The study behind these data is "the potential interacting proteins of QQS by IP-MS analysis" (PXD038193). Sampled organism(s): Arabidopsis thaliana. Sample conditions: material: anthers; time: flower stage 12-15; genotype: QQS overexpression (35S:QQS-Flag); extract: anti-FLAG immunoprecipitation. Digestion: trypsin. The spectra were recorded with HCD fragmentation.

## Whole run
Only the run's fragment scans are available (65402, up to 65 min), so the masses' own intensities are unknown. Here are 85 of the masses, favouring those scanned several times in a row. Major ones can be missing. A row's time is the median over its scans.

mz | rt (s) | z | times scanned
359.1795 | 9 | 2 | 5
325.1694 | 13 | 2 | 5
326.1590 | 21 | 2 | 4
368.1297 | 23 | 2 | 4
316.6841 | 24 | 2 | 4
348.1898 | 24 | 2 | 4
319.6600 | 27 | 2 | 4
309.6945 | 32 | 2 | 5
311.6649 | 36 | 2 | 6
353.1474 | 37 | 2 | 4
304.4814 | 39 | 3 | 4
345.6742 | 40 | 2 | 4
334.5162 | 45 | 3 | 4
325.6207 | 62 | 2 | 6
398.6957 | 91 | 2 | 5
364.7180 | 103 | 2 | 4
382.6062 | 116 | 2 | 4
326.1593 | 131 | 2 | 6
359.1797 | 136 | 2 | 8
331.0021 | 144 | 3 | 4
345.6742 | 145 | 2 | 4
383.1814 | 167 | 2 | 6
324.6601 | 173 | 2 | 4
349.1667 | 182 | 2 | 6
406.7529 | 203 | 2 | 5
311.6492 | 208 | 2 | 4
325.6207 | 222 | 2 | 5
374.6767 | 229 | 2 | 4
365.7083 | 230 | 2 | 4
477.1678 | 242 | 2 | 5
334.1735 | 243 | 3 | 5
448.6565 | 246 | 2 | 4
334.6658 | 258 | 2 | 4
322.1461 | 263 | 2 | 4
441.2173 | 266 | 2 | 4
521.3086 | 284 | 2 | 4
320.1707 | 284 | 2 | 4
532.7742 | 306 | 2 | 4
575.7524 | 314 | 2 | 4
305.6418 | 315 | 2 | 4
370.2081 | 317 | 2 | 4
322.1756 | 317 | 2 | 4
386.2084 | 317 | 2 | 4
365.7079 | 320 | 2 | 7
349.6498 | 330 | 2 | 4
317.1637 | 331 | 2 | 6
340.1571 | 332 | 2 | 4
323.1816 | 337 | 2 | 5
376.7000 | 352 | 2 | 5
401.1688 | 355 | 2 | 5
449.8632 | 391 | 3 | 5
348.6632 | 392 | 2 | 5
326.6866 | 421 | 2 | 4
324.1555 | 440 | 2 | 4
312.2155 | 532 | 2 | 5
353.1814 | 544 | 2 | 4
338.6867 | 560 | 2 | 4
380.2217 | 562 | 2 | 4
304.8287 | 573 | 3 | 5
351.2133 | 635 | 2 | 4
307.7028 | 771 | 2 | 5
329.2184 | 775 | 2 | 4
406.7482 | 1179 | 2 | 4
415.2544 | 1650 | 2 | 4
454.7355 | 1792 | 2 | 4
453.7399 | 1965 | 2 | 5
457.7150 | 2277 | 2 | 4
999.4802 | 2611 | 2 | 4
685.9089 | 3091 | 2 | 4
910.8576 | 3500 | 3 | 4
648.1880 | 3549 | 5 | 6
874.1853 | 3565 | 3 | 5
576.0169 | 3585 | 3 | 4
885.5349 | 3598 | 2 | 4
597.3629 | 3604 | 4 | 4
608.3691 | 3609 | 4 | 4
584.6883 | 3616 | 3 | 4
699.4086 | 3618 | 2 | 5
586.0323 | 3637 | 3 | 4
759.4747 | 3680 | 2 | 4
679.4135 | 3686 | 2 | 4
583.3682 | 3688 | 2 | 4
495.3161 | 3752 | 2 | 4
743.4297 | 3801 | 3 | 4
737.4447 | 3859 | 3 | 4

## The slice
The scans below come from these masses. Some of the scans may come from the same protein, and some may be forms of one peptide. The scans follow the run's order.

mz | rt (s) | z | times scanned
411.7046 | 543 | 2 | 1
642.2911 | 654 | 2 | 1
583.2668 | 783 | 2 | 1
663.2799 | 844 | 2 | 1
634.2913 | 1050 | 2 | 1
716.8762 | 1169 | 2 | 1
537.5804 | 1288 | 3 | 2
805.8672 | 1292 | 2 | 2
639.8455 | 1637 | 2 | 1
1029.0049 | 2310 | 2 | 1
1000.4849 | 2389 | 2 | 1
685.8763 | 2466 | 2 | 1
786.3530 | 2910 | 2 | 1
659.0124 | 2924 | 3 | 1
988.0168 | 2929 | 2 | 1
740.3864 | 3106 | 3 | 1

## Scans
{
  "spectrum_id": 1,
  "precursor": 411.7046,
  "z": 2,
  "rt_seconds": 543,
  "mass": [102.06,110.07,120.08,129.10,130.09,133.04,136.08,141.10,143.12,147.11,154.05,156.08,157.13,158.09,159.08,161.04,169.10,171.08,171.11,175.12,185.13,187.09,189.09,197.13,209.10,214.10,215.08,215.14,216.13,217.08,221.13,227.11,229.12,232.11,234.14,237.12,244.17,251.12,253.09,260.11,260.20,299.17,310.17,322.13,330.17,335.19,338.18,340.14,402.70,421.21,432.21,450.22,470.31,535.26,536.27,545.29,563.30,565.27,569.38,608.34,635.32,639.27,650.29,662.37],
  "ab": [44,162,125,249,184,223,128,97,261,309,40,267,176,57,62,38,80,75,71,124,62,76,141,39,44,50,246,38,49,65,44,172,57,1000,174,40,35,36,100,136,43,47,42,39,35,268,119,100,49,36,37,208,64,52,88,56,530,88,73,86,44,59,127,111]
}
Peaks accounted for: a2 232.11; y5 563.30; y1 147.11; y3 335.19; y1-H2O 129.10; a1 133.04; y4 450.22; y1-NH3 130.09; y2 234.14; int. TS 189.09; b2 260.11; y6 662.37; int. TS-H2O 171.08; int. DT 217.08; int. LD 229.12; y5-H2O 545.29; y2-H2O 216.13; precursor-H2O++ 402.70; y4-H2O 432.21; int. LDT 330.17
Peptide call: C(cam)VLDTSK (0.99)
Source protein: Alcohol dehydrogenase class-3 (ADH2, Q96533)

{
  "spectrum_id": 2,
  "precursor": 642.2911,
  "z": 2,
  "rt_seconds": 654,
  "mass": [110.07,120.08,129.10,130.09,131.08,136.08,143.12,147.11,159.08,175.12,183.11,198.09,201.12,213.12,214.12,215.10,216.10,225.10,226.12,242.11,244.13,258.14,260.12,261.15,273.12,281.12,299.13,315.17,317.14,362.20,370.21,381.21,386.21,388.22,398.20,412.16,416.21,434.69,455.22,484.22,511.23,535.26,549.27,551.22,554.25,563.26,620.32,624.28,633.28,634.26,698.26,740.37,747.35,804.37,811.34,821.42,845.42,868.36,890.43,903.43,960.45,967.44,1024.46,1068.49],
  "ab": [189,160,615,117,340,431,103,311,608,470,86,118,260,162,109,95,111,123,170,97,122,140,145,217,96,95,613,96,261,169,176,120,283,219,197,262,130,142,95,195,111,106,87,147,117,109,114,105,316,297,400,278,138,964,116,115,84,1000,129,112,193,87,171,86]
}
Peaks accounted for: y7 868.36; y7-CH4SO 804.37; b4-H2O 299.13; b2 159.08; y1 175.12; y5 698.26; a2 131.08; precursor-H2O++ 633.28; y5-CH4SO 634.26; b4 317.14; a5 388.22; b5-H2O 398.20; y8++ 484.22; y9-CH4SO 960.45; y9 1024.46; y4 551.22; b3 260.12; y7++ 434.69; int. TGV 258.14; y6-CH4SO 747.35; b5 416.21; y10-H2O++ 554.25; y6 811.34; y8-CH4SO 903.43; int. GVG 214.12; y10++ 563.26; b3-H2O 242.11; y2-NH3 273.12; int. TGVG 315.17; b6-H2O 455.22; y8 967.44
Peptide call: SATGVGIM(ox)M(ox)NDR (0.99)
Source protein: Alcohol dehydrogenase class-3 (ADH2, Q96533)

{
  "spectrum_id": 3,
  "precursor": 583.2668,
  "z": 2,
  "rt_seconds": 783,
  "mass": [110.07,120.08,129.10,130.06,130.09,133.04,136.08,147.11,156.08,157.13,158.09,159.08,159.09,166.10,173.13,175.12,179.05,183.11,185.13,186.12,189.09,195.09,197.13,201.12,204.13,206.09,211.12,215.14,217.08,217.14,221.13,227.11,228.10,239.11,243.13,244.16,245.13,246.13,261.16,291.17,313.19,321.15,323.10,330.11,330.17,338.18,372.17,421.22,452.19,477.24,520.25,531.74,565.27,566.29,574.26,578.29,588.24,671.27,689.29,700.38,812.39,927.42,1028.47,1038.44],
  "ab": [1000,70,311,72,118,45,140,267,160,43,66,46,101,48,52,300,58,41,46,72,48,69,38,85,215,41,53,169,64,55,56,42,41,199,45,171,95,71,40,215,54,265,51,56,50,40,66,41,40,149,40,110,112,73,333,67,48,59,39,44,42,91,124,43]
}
Peaks accounted for: immonium H 110.07; precursor-H2O++ 574.26; y1-H2O 129.10; y1 147.11; y2 204.13; y3 291.17; b2 239.11; y4 477.24; immonium Y 136.08; y9 1028.47; y1-NH3 130.09; immonium W 159.09; y8 927.42; y2-H2O 186.12; y5 578.29; int. TD 217.08; b6-H2O 671.27; a2 211.12; int. TD-CO 189.09; b5 588.24; y7 812.39; b6 689.29
Peptide call: HTDAYTWSGK (0.99)
Source protein: Alcohol dehydrogenase class-3 (ADH2, Q96533)

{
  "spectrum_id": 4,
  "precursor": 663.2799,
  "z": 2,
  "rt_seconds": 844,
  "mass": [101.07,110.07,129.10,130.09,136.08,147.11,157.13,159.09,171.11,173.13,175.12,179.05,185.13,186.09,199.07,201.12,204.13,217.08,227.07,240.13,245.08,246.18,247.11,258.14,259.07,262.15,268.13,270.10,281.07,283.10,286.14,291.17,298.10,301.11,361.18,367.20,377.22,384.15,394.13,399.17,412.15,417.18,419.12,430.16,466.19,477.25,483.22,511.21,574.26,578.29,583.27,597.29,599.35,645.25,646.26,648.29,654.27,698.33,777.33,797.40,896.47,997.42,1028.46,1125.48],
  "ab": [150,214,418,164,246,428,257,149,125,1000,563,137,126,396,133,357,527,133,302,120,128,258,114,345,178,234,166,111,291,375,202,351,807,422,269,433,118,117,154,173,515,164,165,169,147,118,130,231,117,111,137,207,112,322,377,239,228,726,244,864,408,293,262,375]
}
Compared with scan 3, the neutral mass is about 160.03 Da heavier. The peaks in common include scan 3's y1, y2, y3, y4, y5 and y9.
Peaks accounted for: b2 298.10; y2 204.13; y1 147.11; y1-H2O 129.10; y3 291.17; y9 1028.46; immonium Y 136.08; precursor-H2O++ 654.27; immonium H 110.07; y1-NH3 130.09; immonium W 159.09; y10++ 583.27; y4 477.25; y10-H2O++ 574.26; y5 578.29; a2 270.10
Peptide call: C(cam)HTDAYTWSGK (0.99)
Source protein: Alcohol dehydrogenase class-3 (ADH2, Q96533)

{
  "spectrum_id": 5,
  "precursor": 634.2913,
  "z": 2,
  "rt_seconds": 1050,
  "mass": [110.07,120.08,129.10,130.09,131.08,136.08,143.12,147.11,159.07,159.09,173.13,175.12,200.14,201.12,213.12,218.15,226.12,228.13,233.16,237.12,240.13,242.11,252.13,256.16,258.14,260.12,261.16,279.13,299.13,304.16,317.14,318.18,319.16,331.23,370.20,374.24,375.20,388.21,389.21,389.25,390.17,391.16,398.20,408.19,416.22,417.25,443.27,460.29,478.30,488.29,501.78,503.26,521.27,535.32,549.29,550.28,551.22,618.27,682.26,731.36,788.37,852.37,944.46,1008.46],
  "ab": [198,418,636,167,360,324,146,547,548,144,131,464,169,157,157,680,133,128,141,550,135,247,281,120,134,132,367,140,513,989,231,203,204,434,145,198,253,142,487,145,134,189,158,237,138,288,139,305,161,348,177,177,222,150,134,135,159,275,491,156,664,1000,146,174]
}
Relative to scan 2, this peptide measures about 16.00 Da lighter. Recurring here: scan 2's b2, b3, b4, y1 and y4. Moved by the same mass: scan 2's y5 to 682.26, y7 to 852.37, y9 to 1008.46.
Peaks accounted for: y7 852.37; y7-CH4SO 788.37; b2 159.07; b4-H2O 299.13; y5 682.26; y1 175.12; a2 131.08; y5-CH4SO 618.27; b3-H2O 242.11; b4 317.14; y9 1008.46; y4 551.22; b5-H2O 398.20; y9-CH4SO 944.46; int. TGV-H2O 240.13; int. TGV 258.14; b3 260.12
Peptide call: SATGVGIMM(ox)NDR (0.90); SATGVGIM(ox)MNDR (0.05)
Positional isomers that this scan does not fully resolve.
Source protein: Alcohol dehydrogenase class-3 (ADH2, Q96533)

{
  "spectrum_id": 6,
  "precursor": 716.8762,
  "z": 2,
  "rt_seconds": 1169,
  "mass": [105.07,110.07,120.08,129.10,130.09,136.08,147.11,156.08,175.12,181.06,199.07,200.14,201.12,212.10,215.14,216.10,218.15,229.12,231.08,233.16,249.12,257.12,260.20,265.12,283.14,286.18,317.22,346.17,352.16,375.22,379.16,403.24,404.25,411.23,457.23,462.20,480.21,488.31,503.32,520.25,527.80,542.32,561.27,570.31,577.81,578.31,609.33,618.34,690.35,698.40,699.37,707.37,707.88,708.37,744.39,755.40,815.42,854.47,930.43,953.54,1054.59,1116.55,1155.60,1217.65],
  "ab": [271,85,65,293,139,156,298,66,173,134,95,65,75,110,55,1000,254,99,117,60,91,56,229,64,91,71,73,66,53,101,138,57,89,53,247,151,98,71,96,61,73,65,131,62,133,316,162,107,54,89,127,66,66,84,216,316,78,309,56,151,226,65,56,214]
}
Peaks accounted for: b2 216.10; y7 755.40; y8 854.47; y1 147.11; y1-H2O 129.10; y2 218.15; y10 1054.59; y11 1217.65; y11++ 609.33; immonium Y 136.08; b4-H2O 462.20; y9 953.54; y1-NH3 130.09; b3 379.16; b5-H2O 561.27; y6 618.34; b4 480.21; y5 503.32; b2-NH3 199.07; y4 404.25; immonium H 110.07; precursor-NH3++ 708.37; y2-NH3 201.12; y10++ 527.80; y3 317.22; int. VSV 286.18; y2-H2O 200.14; int. YT 265.12; b8 930.43; int. VHD 352.16
Peptide call: SQYTVVHDVSVAK (0.99)
Source protein: Alcohol dehydrogenase class-3 (ADH2, Q96533)

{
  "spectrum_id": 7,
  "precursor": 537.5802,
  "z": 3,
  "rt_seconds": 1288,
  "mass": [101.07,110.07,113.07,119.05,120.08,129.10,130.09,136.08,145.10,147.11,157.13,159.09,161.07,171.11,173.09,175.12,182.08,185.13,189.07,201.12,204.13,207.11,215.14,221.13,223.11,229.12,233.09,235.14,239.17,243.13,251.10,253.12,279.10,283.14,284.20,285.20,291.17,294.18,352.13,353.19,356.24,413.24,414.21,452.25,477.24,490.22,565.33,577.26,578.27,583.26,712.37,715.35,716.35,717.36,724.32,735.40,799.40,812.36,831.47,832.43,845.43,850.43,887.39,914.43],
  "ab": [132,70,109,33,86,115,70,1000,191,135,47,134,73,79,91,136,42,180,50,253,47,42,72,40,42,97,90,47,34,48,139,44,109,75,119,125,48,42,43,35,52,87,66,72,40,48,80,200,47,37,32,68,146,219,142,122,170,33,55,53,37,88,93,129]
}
Against scan 4, the neutral mass is about 285.17 Da heavier. Shared peaks include that scan's y1, y2, y3 and y4. Moved by the same mass: that scan's b2 to 583.26 (b5 here).
Peaks accounted for: immonium Y 136.08; a2 145.10; y6-NH3 724.32; y1 147.11; immonium W 159.09; y1-H2O 129.10; b2 173.09; y1-NH3 130.09; immonium H 110.07; y3 291.17; y2 204.13; y4 477.24; b5 583.26
Peptide call: TALC(cam)HTDAYTWSGK (0.80)
Source protein: Alcohol dehydrogenase class-3 (ADH2, Q96533), if the peptide is right

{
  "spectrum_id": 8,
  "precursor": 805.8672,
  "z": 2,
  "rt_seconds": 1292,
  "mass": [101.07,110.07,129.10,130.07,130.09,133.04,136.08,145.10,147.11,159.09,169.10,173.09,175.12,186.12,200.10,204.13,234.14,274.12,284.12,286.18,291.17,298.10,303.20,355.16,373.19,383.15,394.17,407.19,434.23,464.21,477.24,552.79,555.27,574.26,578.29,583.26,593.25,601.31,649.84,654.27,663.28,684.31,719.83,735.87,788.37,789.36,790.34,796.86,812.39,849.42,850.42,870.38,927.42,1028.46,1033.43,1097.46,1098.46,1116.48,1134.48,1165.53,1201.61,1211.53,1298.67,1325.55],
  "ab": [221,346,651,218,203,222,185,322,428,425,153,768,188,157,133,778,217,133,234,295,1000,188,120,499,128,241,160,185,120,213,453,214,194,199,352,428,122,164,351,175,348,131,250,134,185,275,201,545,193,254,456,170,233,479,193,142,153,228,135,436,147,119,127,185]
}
Compared with scan 4, this peptide measures about 285.17 Da heavier. The peaks in common include scan 4's y1, y2, y3, y4, y5 and y9. Moved by the same mass: that scan's b2 to 583.26 (b5 here).
Peaks accounted for: y3 291.17; y2 204.13; b2 173.09; y1-H2O 129.10; precursor-H2O++ 796.86; y9 1028.46; y4 477.24; y10 1165.53; y1 147.11; b5 583.26; immonium W 159.09; y5 578.29; y11++ 663.28; immonium H 110.07; a2 145.10; b3 286.18; y12++ 719.83; y8 927.42; b10-H2O 1116.48; immonium C(cam) 133.04; y8++ 464.21; y1-NH3 130.09; y10-H2O++ 574.26; a5 555.27; y7 812.39; b9 1033.43; int. C(cam)H 298.10; y11 1325.55; immonium Y 136.08; y11-H2O++ 654.27; b8 870.38; y2-H2O 186.12; b10 1134.48; int. LC(cam) 274.12; b6 684.31
Peptide call: TALC(cam)HTDAYTWSGK (0.99)
Source protein: Alcohol dehydrogenase class-3 (ADH2, Q96533)

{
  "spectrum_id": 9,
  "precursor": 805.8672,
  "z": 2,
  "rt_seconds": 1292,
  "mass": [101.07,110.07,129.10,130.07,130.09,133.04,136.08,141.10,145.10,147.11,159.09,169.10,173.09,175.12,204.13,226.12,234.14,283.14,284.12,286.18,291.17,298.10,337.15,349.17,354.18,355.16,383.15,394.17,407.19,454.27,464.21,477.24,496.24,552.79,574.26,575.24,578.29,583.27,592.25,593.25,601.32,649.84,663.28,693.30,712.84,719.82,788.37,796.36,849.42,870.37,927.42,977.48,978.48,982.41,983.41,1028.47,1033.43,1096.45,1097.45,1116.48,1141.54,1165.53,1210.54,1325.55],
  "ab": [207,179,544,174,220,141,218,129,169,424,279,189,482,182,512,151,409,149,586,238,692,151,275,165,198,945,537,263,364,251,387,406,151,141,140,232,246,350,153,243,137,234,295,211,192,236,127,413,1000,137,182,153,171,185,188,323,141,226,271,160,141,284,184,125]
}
Same precursor as scan 8 and at about the same time. Recurring here: scan 8's y5, y8, y8++, y9, y10, y11, y11++ and y12++.
Peaks accounted for: y3 291.17; y1-H2O 129.10; y2 204.13; b2 173.09; y1 147.11; y4 477.24; y8++ 464.21; b5 583.27; y9 1028.47; y11++ 663.28; y10 1165.53; immonium W 159.09; y5 578.29; b3 286.18; y12++ 719.82; y1-NH3 130.09; immonium Y 136.08; y8 927.42; immonium H 110.07; a2 145.10; b10-H2O 1116.48; b9 1033.43; immonium C(cam) 133.04; y10-H2O++ 574.26; b8 870.37; y11 1325.55
Peptide call: TALC(cam)HTDAYTWSGK (0.99)
Source protein: Alcohol dehydrogenase class-3 (ADH2, Q96533)

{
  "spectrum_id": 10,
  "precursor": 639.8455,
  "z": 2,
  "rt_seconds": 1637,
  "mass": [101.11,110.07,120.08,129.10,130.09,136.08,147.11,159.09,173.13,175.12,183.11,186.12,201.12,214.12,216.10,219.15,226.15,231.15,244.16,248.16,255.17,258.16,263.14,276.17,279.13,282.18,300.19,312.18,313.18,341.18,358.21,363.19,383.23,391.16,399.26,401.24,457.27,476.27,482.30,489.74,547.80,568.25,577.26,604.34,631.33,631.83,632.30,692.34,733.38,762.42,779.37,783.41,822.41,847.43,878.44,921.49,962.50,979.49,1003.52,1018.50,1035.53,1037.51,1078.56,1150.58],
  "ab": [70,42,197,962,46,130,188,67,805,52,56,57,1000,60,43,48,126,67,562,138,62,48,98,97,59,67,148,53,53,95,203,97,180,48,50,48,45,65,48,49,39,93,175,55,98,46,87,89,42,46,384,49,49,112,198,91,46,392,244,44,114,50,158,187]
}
Peaks accounted for: y1-H2O 129.10; y2 244.16; y9 1003.52; y3 358.21; immonium F 120.08; y1 147.11; y10 1150.58; y2-H2O 226.15; b9 1035.53; y7 847.43; precursor-NH3++ 631.33; b2 276.17; y3-NH3 341.18; b8 921.49; a1 101.11; y5 604.34; b7 822.41; b2-H2O 258.16; int. NEF 391.16; y1-NH3 130.09; y4 457.27; b9-NH3 1018.50
Peptide call: KFGVNEFVNPK (0.99)
Source protein: Alcohol dehydrogenase class-3 (ADH2, Q96533)
Another precursor seems to contribute: SLVTVSSEIDTK (2+, m/z 639.84): b2 201.12; y2 248.16; b3 300.19; y3 363.19; b4 401.24; y4 476.27; y6 692.34; y7 779.37; y8 878.44; y9 979.49; y10 1078.56

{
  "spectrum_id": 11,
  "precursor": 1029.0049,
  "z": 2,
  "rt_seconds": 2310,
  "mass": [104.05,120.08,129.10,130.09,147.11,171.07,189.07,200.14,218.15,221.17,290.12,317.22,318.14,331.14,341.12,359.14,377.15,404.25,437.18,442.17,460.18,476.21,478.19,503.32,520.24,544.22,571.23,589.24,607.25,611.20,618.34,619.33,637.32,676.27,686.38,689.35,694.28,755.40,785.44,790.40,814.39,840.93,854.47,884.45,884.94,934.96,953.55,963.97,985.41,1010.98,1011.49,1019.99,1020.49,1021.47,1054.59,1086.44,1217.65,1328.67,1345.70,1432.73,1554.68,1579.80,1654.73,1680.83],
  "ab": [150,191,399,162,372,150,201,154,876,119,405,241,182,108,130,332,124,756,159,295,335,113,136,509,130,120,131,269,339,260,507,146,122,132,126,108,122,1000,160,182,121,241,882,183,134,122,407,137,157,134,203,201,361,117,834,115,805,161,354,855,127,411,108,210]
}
Compared with scan 6, the neutral mass is about 624.26 Da heavier. Shared peaks include that scan's y4, y5, y6, y7, y8, y9, y10 and y11. Shifted by that mass: scan 6's b8 to 1554.68 (b14 here).
Peaks accounted for: y7 755.40; y8 854.47; y2 218.15; y13 1432.73; y10 1054.59; y11 1217.65; y4 404.25; y5 503.32; y6 618.34; y14 1579.80; y9 953.55; b3 290.12; y1-H2O 129.10; y1 147.11; precursor-NH3++ 1020.49; y12 1345.70; b6-H2O 607.25; b5-H2O 460.18; b4-H2O 359.14; y3 317.22; y15++ 840.93; b2 189.07; precursor-H2O++ 1019.99; immonium F 120.08; y16++ 884.45; y14++ 790.40; y1-NH3 130.09; y12-NH3 1328.67; b9-H2O 985.41; y2-H2O 200.14; immonium M 104.05; b5 478.19; b14 1554.68; b4 377.15; y17++ 934.96; b7-H2O 694.28
Peptide call: MGTSTFSQYTVVHDVSVAK (0.99)
Source protein: Alcohol dehydrogenase class-3 (ADH2, Q96533)

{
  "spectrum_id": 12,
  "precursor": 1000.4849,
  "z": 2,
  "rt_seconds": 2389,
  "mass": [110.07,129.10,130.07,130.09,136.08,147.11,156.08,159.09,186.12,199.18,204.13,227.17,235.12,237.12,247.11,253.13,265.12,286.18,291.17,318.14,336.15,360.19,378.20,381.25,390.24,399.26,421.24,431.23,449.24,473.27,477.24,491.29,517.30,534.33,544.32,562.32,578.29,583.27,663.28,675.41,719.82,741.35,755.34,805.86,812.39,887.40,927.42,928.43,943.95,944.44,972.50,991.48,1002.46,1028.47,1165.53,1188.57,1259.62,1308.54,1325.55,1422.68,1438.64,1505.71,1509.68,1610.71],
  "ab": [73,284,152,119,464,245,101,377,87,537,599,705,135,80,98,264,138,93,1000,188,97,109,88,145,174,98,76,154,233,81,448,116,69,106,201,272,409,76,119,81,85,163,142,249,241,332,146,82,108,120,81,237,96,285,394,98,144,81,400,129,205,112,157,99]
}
Relative to scan 8, the neutral mass is about 389.24 Da heavier. The peaks in common include that scan's y5, y7, y8, y9, y10, y11, y11++ and y12++. Shifted by that mass: that scan's b2 to 562.32 (b5 here), b3 to 675.41 (b6 here), b5 to 972.50 (b8 here), b8 to 1259.62 (b11 here), b9 to 1422.68 (b12 here).
Peaks accounted for: y3 291.17; b2 227.17; y2 204.13; a2 199.18; immonium Y 136.08; y4 477.24; y5 578.29; y11 1325.55; y10 1165.53; immonium W 159.09; y15++ 887.40; y9 1028.47; y1-H2O 129.10; b5 562.32; y14++ 805.86; y1 147.11; y7 812.39; precursor-H2O++ 991.48; int. LYTA 449.24; y12 1438.64; b5-H2O 544.32; int. YTA-H2O 318.14; b3 390.24; y6 741.35; y13 1509.68; y8 927.42; b11 1259.62; y13++ 755.34; int. YT 265.12; b12 1422.68; y1-NH3 130.09; y11++ 663.28; b4 491.29; b13-H2O 1505.71; int. LYT-H2O 360.19; y16++ 943.95; a5 534.33; y14 1610.71; b10 1188.57; int. YT-H2O 247.11; int. YTA 336.15; int. TAL 286.18; int. LYT 378.20; y2-H2O 186.12; y12++ 719.82; b8 972.50; b4-H2O 473.27; b6 675.41; y11-NH3 1308.54; int. YT-CO 237.12; y10++ 583.27; immonium H 110.07
Peptide call: ILYTALC(cam)HTDAYTWSGK (0.99)
Source protein: Alcohol dehydrogenase class-3 (ADH2, Q96533)

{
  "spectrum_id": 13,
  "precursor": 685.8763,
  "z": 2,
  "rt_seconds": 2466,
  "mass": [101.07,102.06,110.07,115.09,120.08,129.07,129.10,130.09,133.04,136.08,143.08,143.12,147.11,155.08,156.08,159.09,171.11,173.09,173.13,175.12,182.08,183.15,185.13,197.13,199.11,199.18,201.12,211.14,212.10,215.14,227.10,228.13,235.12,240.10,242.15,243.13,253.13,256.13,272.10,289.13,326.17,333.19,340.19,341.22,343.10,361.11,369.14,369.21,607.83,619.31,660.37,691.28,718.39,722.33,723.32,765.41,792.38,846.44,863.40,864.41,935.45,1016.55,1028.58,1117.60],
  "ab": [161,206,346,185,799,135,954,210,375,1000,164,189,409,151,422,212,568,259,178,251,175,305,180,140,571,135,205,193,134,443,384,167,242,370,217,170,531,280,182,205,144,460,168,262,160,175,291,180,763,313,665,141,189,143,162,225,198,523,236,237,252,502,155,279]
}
Peaks accounted for: a2 129.10; y12++ 607.83; y8 846.44; y10 1016.55; y1 147.11; int. PTG 256.13; y11 1117.60; int. LGAV 341.22; int. LGA 242.15; immonium W 159.09; y1-NH3 130.09; y2-NH3 201.12; y6 718.39; int. PTGL 369.21; int. GLG 228.13
Peptide call: GVPTGLGAVWNTAK (0.99)
Source protein: Alcohol dehydrogenase class-3 (ADH2, Q96533)

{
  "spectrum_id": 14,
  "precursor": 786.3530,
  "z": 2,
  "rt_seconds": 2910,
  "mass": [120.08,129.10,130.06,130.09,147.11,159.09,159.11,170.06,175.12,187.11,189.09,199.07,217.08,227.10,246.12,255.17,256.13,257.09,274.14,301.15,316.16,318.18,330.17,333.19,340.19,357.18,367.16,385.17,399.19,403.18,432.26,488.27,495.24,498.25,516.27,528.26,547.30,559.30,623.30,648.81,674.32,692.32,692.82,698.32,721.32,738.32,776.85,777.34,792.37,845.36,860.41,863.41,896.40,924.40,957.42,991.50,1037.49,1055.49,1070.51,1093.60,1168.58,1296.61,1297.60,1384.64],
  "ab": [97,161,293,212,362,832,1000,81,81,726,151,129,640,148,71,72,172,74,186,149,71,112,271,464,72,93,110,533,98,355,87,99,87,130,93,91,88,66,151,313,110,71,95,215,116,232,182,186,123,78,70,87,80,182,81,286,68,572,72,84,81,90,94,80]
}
Peaks accounted for: none
Peptide call: no confident match

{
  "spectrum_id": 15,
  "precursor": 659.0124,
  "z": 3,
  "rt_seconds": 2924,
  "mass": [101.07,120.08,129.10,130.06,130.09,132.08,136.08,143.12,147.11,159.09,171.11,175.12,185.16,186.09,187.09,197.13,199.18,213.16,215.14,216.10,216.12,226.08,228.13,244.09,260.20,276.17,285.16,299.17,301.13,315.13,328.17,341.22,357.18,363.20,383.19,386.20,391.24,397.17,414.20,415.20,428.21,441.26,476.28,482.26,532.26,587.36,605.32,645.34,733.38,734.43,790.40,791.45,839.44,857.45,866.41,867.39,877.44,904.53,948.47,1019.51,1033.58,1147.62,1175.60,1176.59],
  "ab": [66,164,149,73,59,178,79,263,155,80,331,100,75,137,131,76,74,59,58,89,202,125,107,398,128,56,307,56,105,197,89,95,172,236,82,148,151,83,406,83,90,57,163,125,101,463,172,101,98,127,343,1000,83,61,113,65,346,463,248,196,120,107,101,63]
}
Peaks accounted for: y8 877.44; y7 790.40; y9 948.47; y3 363.20; int. GQE 315.13; y10 1019.51; y5 605.32; y4 476.28; int. GVA 228.13; b3 301.13; y12 1175.60; y1 175.12; y6 733.38; int. GQEI 428.21; b9-H2O 839.44; immonium W 159.09; immonium Q 101.07; b9 857.45; y2 276.17; int. GVAA 299.17
Peptide call: GWGTSVIVGVAASGQEISTR (0.99)
Source protein: Alcohol dehydrogenase class-3 (ADH2, Q96533)

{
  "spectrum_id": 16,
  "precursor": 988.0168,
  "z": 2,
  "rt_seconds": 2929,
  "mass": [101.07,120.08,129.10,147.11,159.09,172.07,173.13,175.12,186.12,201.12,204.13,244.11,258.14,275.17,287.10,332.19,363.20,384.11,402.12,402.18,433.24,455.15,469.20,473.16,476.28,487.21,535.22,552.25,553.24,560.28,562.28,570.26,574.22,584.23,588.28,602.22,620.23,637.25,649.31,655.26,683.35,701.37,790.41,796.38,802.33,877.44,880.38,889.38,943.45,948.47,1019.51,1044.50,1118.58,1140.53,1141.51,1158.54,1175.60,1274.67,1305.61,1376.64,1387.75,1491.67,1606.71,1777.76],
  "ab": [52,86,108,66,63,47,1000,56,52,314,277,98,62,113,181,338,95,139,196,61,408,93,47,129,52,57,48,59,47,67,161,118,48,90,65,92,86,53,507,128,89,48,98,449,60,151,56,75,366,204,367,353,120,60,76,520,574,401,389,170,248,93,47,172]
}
Same neutral mass as scan 15, in a different charge state and at about the same time. The peaks in common include scan 15's y1, y3, y4, y7, y8, y9, y10 and y12.
Peaks accounted for: y12 1175.60; y13 1274.67; y10 1019.51; y14 1387.75; y9 948.47; y8 877.44; y11 1118.58; b6-H2O 570.26; b2 244.11; y7 790.41; y3 363.20; b7-H2O 683.35; a6 560.28; b6 588.28; immonium W 159.09; b4 402.18; y1 175.12; immonium Q 101.07; y4 476.28; b7 701.37
Peptide call: GWGTSVIVGVAASGQEISTR (0.99)
Source protein: Alcohol dehydrogenase class-3 (ADH2, Q96533)

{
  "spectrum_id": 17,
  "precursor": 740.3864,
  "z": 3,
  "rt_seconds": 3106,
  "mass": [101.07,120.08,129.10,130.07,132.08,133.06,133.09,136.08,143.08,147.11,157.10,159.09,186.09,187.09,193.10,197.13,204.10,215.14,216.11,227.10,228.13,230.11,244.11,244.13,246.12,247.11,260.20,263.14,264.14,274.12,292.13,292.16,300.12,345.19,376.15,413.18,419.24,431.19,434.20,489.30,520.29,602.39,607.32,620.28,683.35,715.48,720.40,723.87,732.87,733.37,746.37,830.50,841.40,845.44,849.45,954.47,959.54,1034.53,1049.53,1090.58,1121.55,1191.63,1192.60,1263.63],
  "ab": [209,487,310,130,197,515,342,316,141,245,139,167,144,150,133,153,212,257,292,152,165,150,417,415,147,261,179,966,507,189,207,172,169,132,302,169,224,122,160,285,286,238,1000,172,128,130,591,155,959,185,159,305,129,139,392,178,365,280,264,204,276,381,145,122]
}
Against scan 16, this peptide measures about 244.12 Da heavier. Recurring here: scan 16's b2. Moved by the same mass: that scan's y1 to 419.24 (y3 here), y3 to 607.32 (y5 here), y4 to 720.40 (y6 here), y7 to 1034.53 (y9 here), y8 to 1121.55 (y10 here).
Peaks accounted for: y5 607.32; y2 263.14; y6 720.40; immonium F 120.08; b2 244.11; y7 849.45; a2 216.11; y4 520.29; y9 1034.53; y10 1121.55; y3 419.24; immonium Q 101.07; immonium W 159.09; int. GVA 228.13; int. AAS 230.11; y11 1192.60; int. STR 345.19; b7-H2O 683.35; y12 1263.63
Peptide call: GWGTSVIVGVAASGQEISTRPF (0.99)
Source protein: Alcohol dehydrogenase class-3 (ADH2, Q96533)

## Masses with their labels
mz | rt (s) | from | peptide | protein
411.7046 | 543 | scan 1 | C(cam)VLDTSK | ADH2
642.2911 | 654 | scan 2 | SATGVGIM(ox)M(ox)NDR | ADH2
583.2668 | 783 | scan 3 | HTDAYTWSGK | ADH2
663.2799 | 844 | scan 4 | C(cam)HTDAYTWSGK | ADH2
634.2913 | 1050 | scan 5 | SATGVGIMM(ox)NDR (site uncertain) | ADH2
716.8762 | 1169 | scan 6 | SQYTVVHDVSVAK | ADH2
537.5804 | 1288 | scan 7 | TALC(cam)HTDAYTWSGK (uncertain) | ADH2, if the peptide is right
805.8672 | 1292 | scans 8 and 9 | TALC(cam)HTDAYTWSGK | ADH2
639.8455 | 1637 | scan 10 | KFGVNEFVNPK | ADH2
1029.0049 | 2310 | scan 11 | MGTSTFSQYTVVHDVSVAK | ADH2
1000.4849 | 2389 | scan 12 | ILYTALC(cam)HTDAYTWSGK | ADH2
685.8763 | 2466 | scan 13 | GVPTGLGAVWNTAK | ADH2
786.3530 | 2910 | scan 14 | unknown | -
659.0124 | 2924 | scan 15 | GWGTSVIVGVAASGQEISTR | ADH2
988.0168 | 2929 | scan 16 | GWGTSVIVGVAASGQEISTR | ADH2
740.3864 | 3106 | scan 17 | GWGTSVIVGVAASGQEISTRPF | ADH2

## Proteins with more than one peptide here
- Scans 1, 2, 3, 4, 5, 6, 8, 9, 10, 11, 12, 13, 15, 16 and 17: 12 peptides of Alcohol dehydrogenase class-3 (ADH2, Q96533). These scans cover residues 41-57, 118-129, 144-162, 178-191, 237-247, 288-309 and 373-379 of its 379 residues. Scan 7 may belong here too.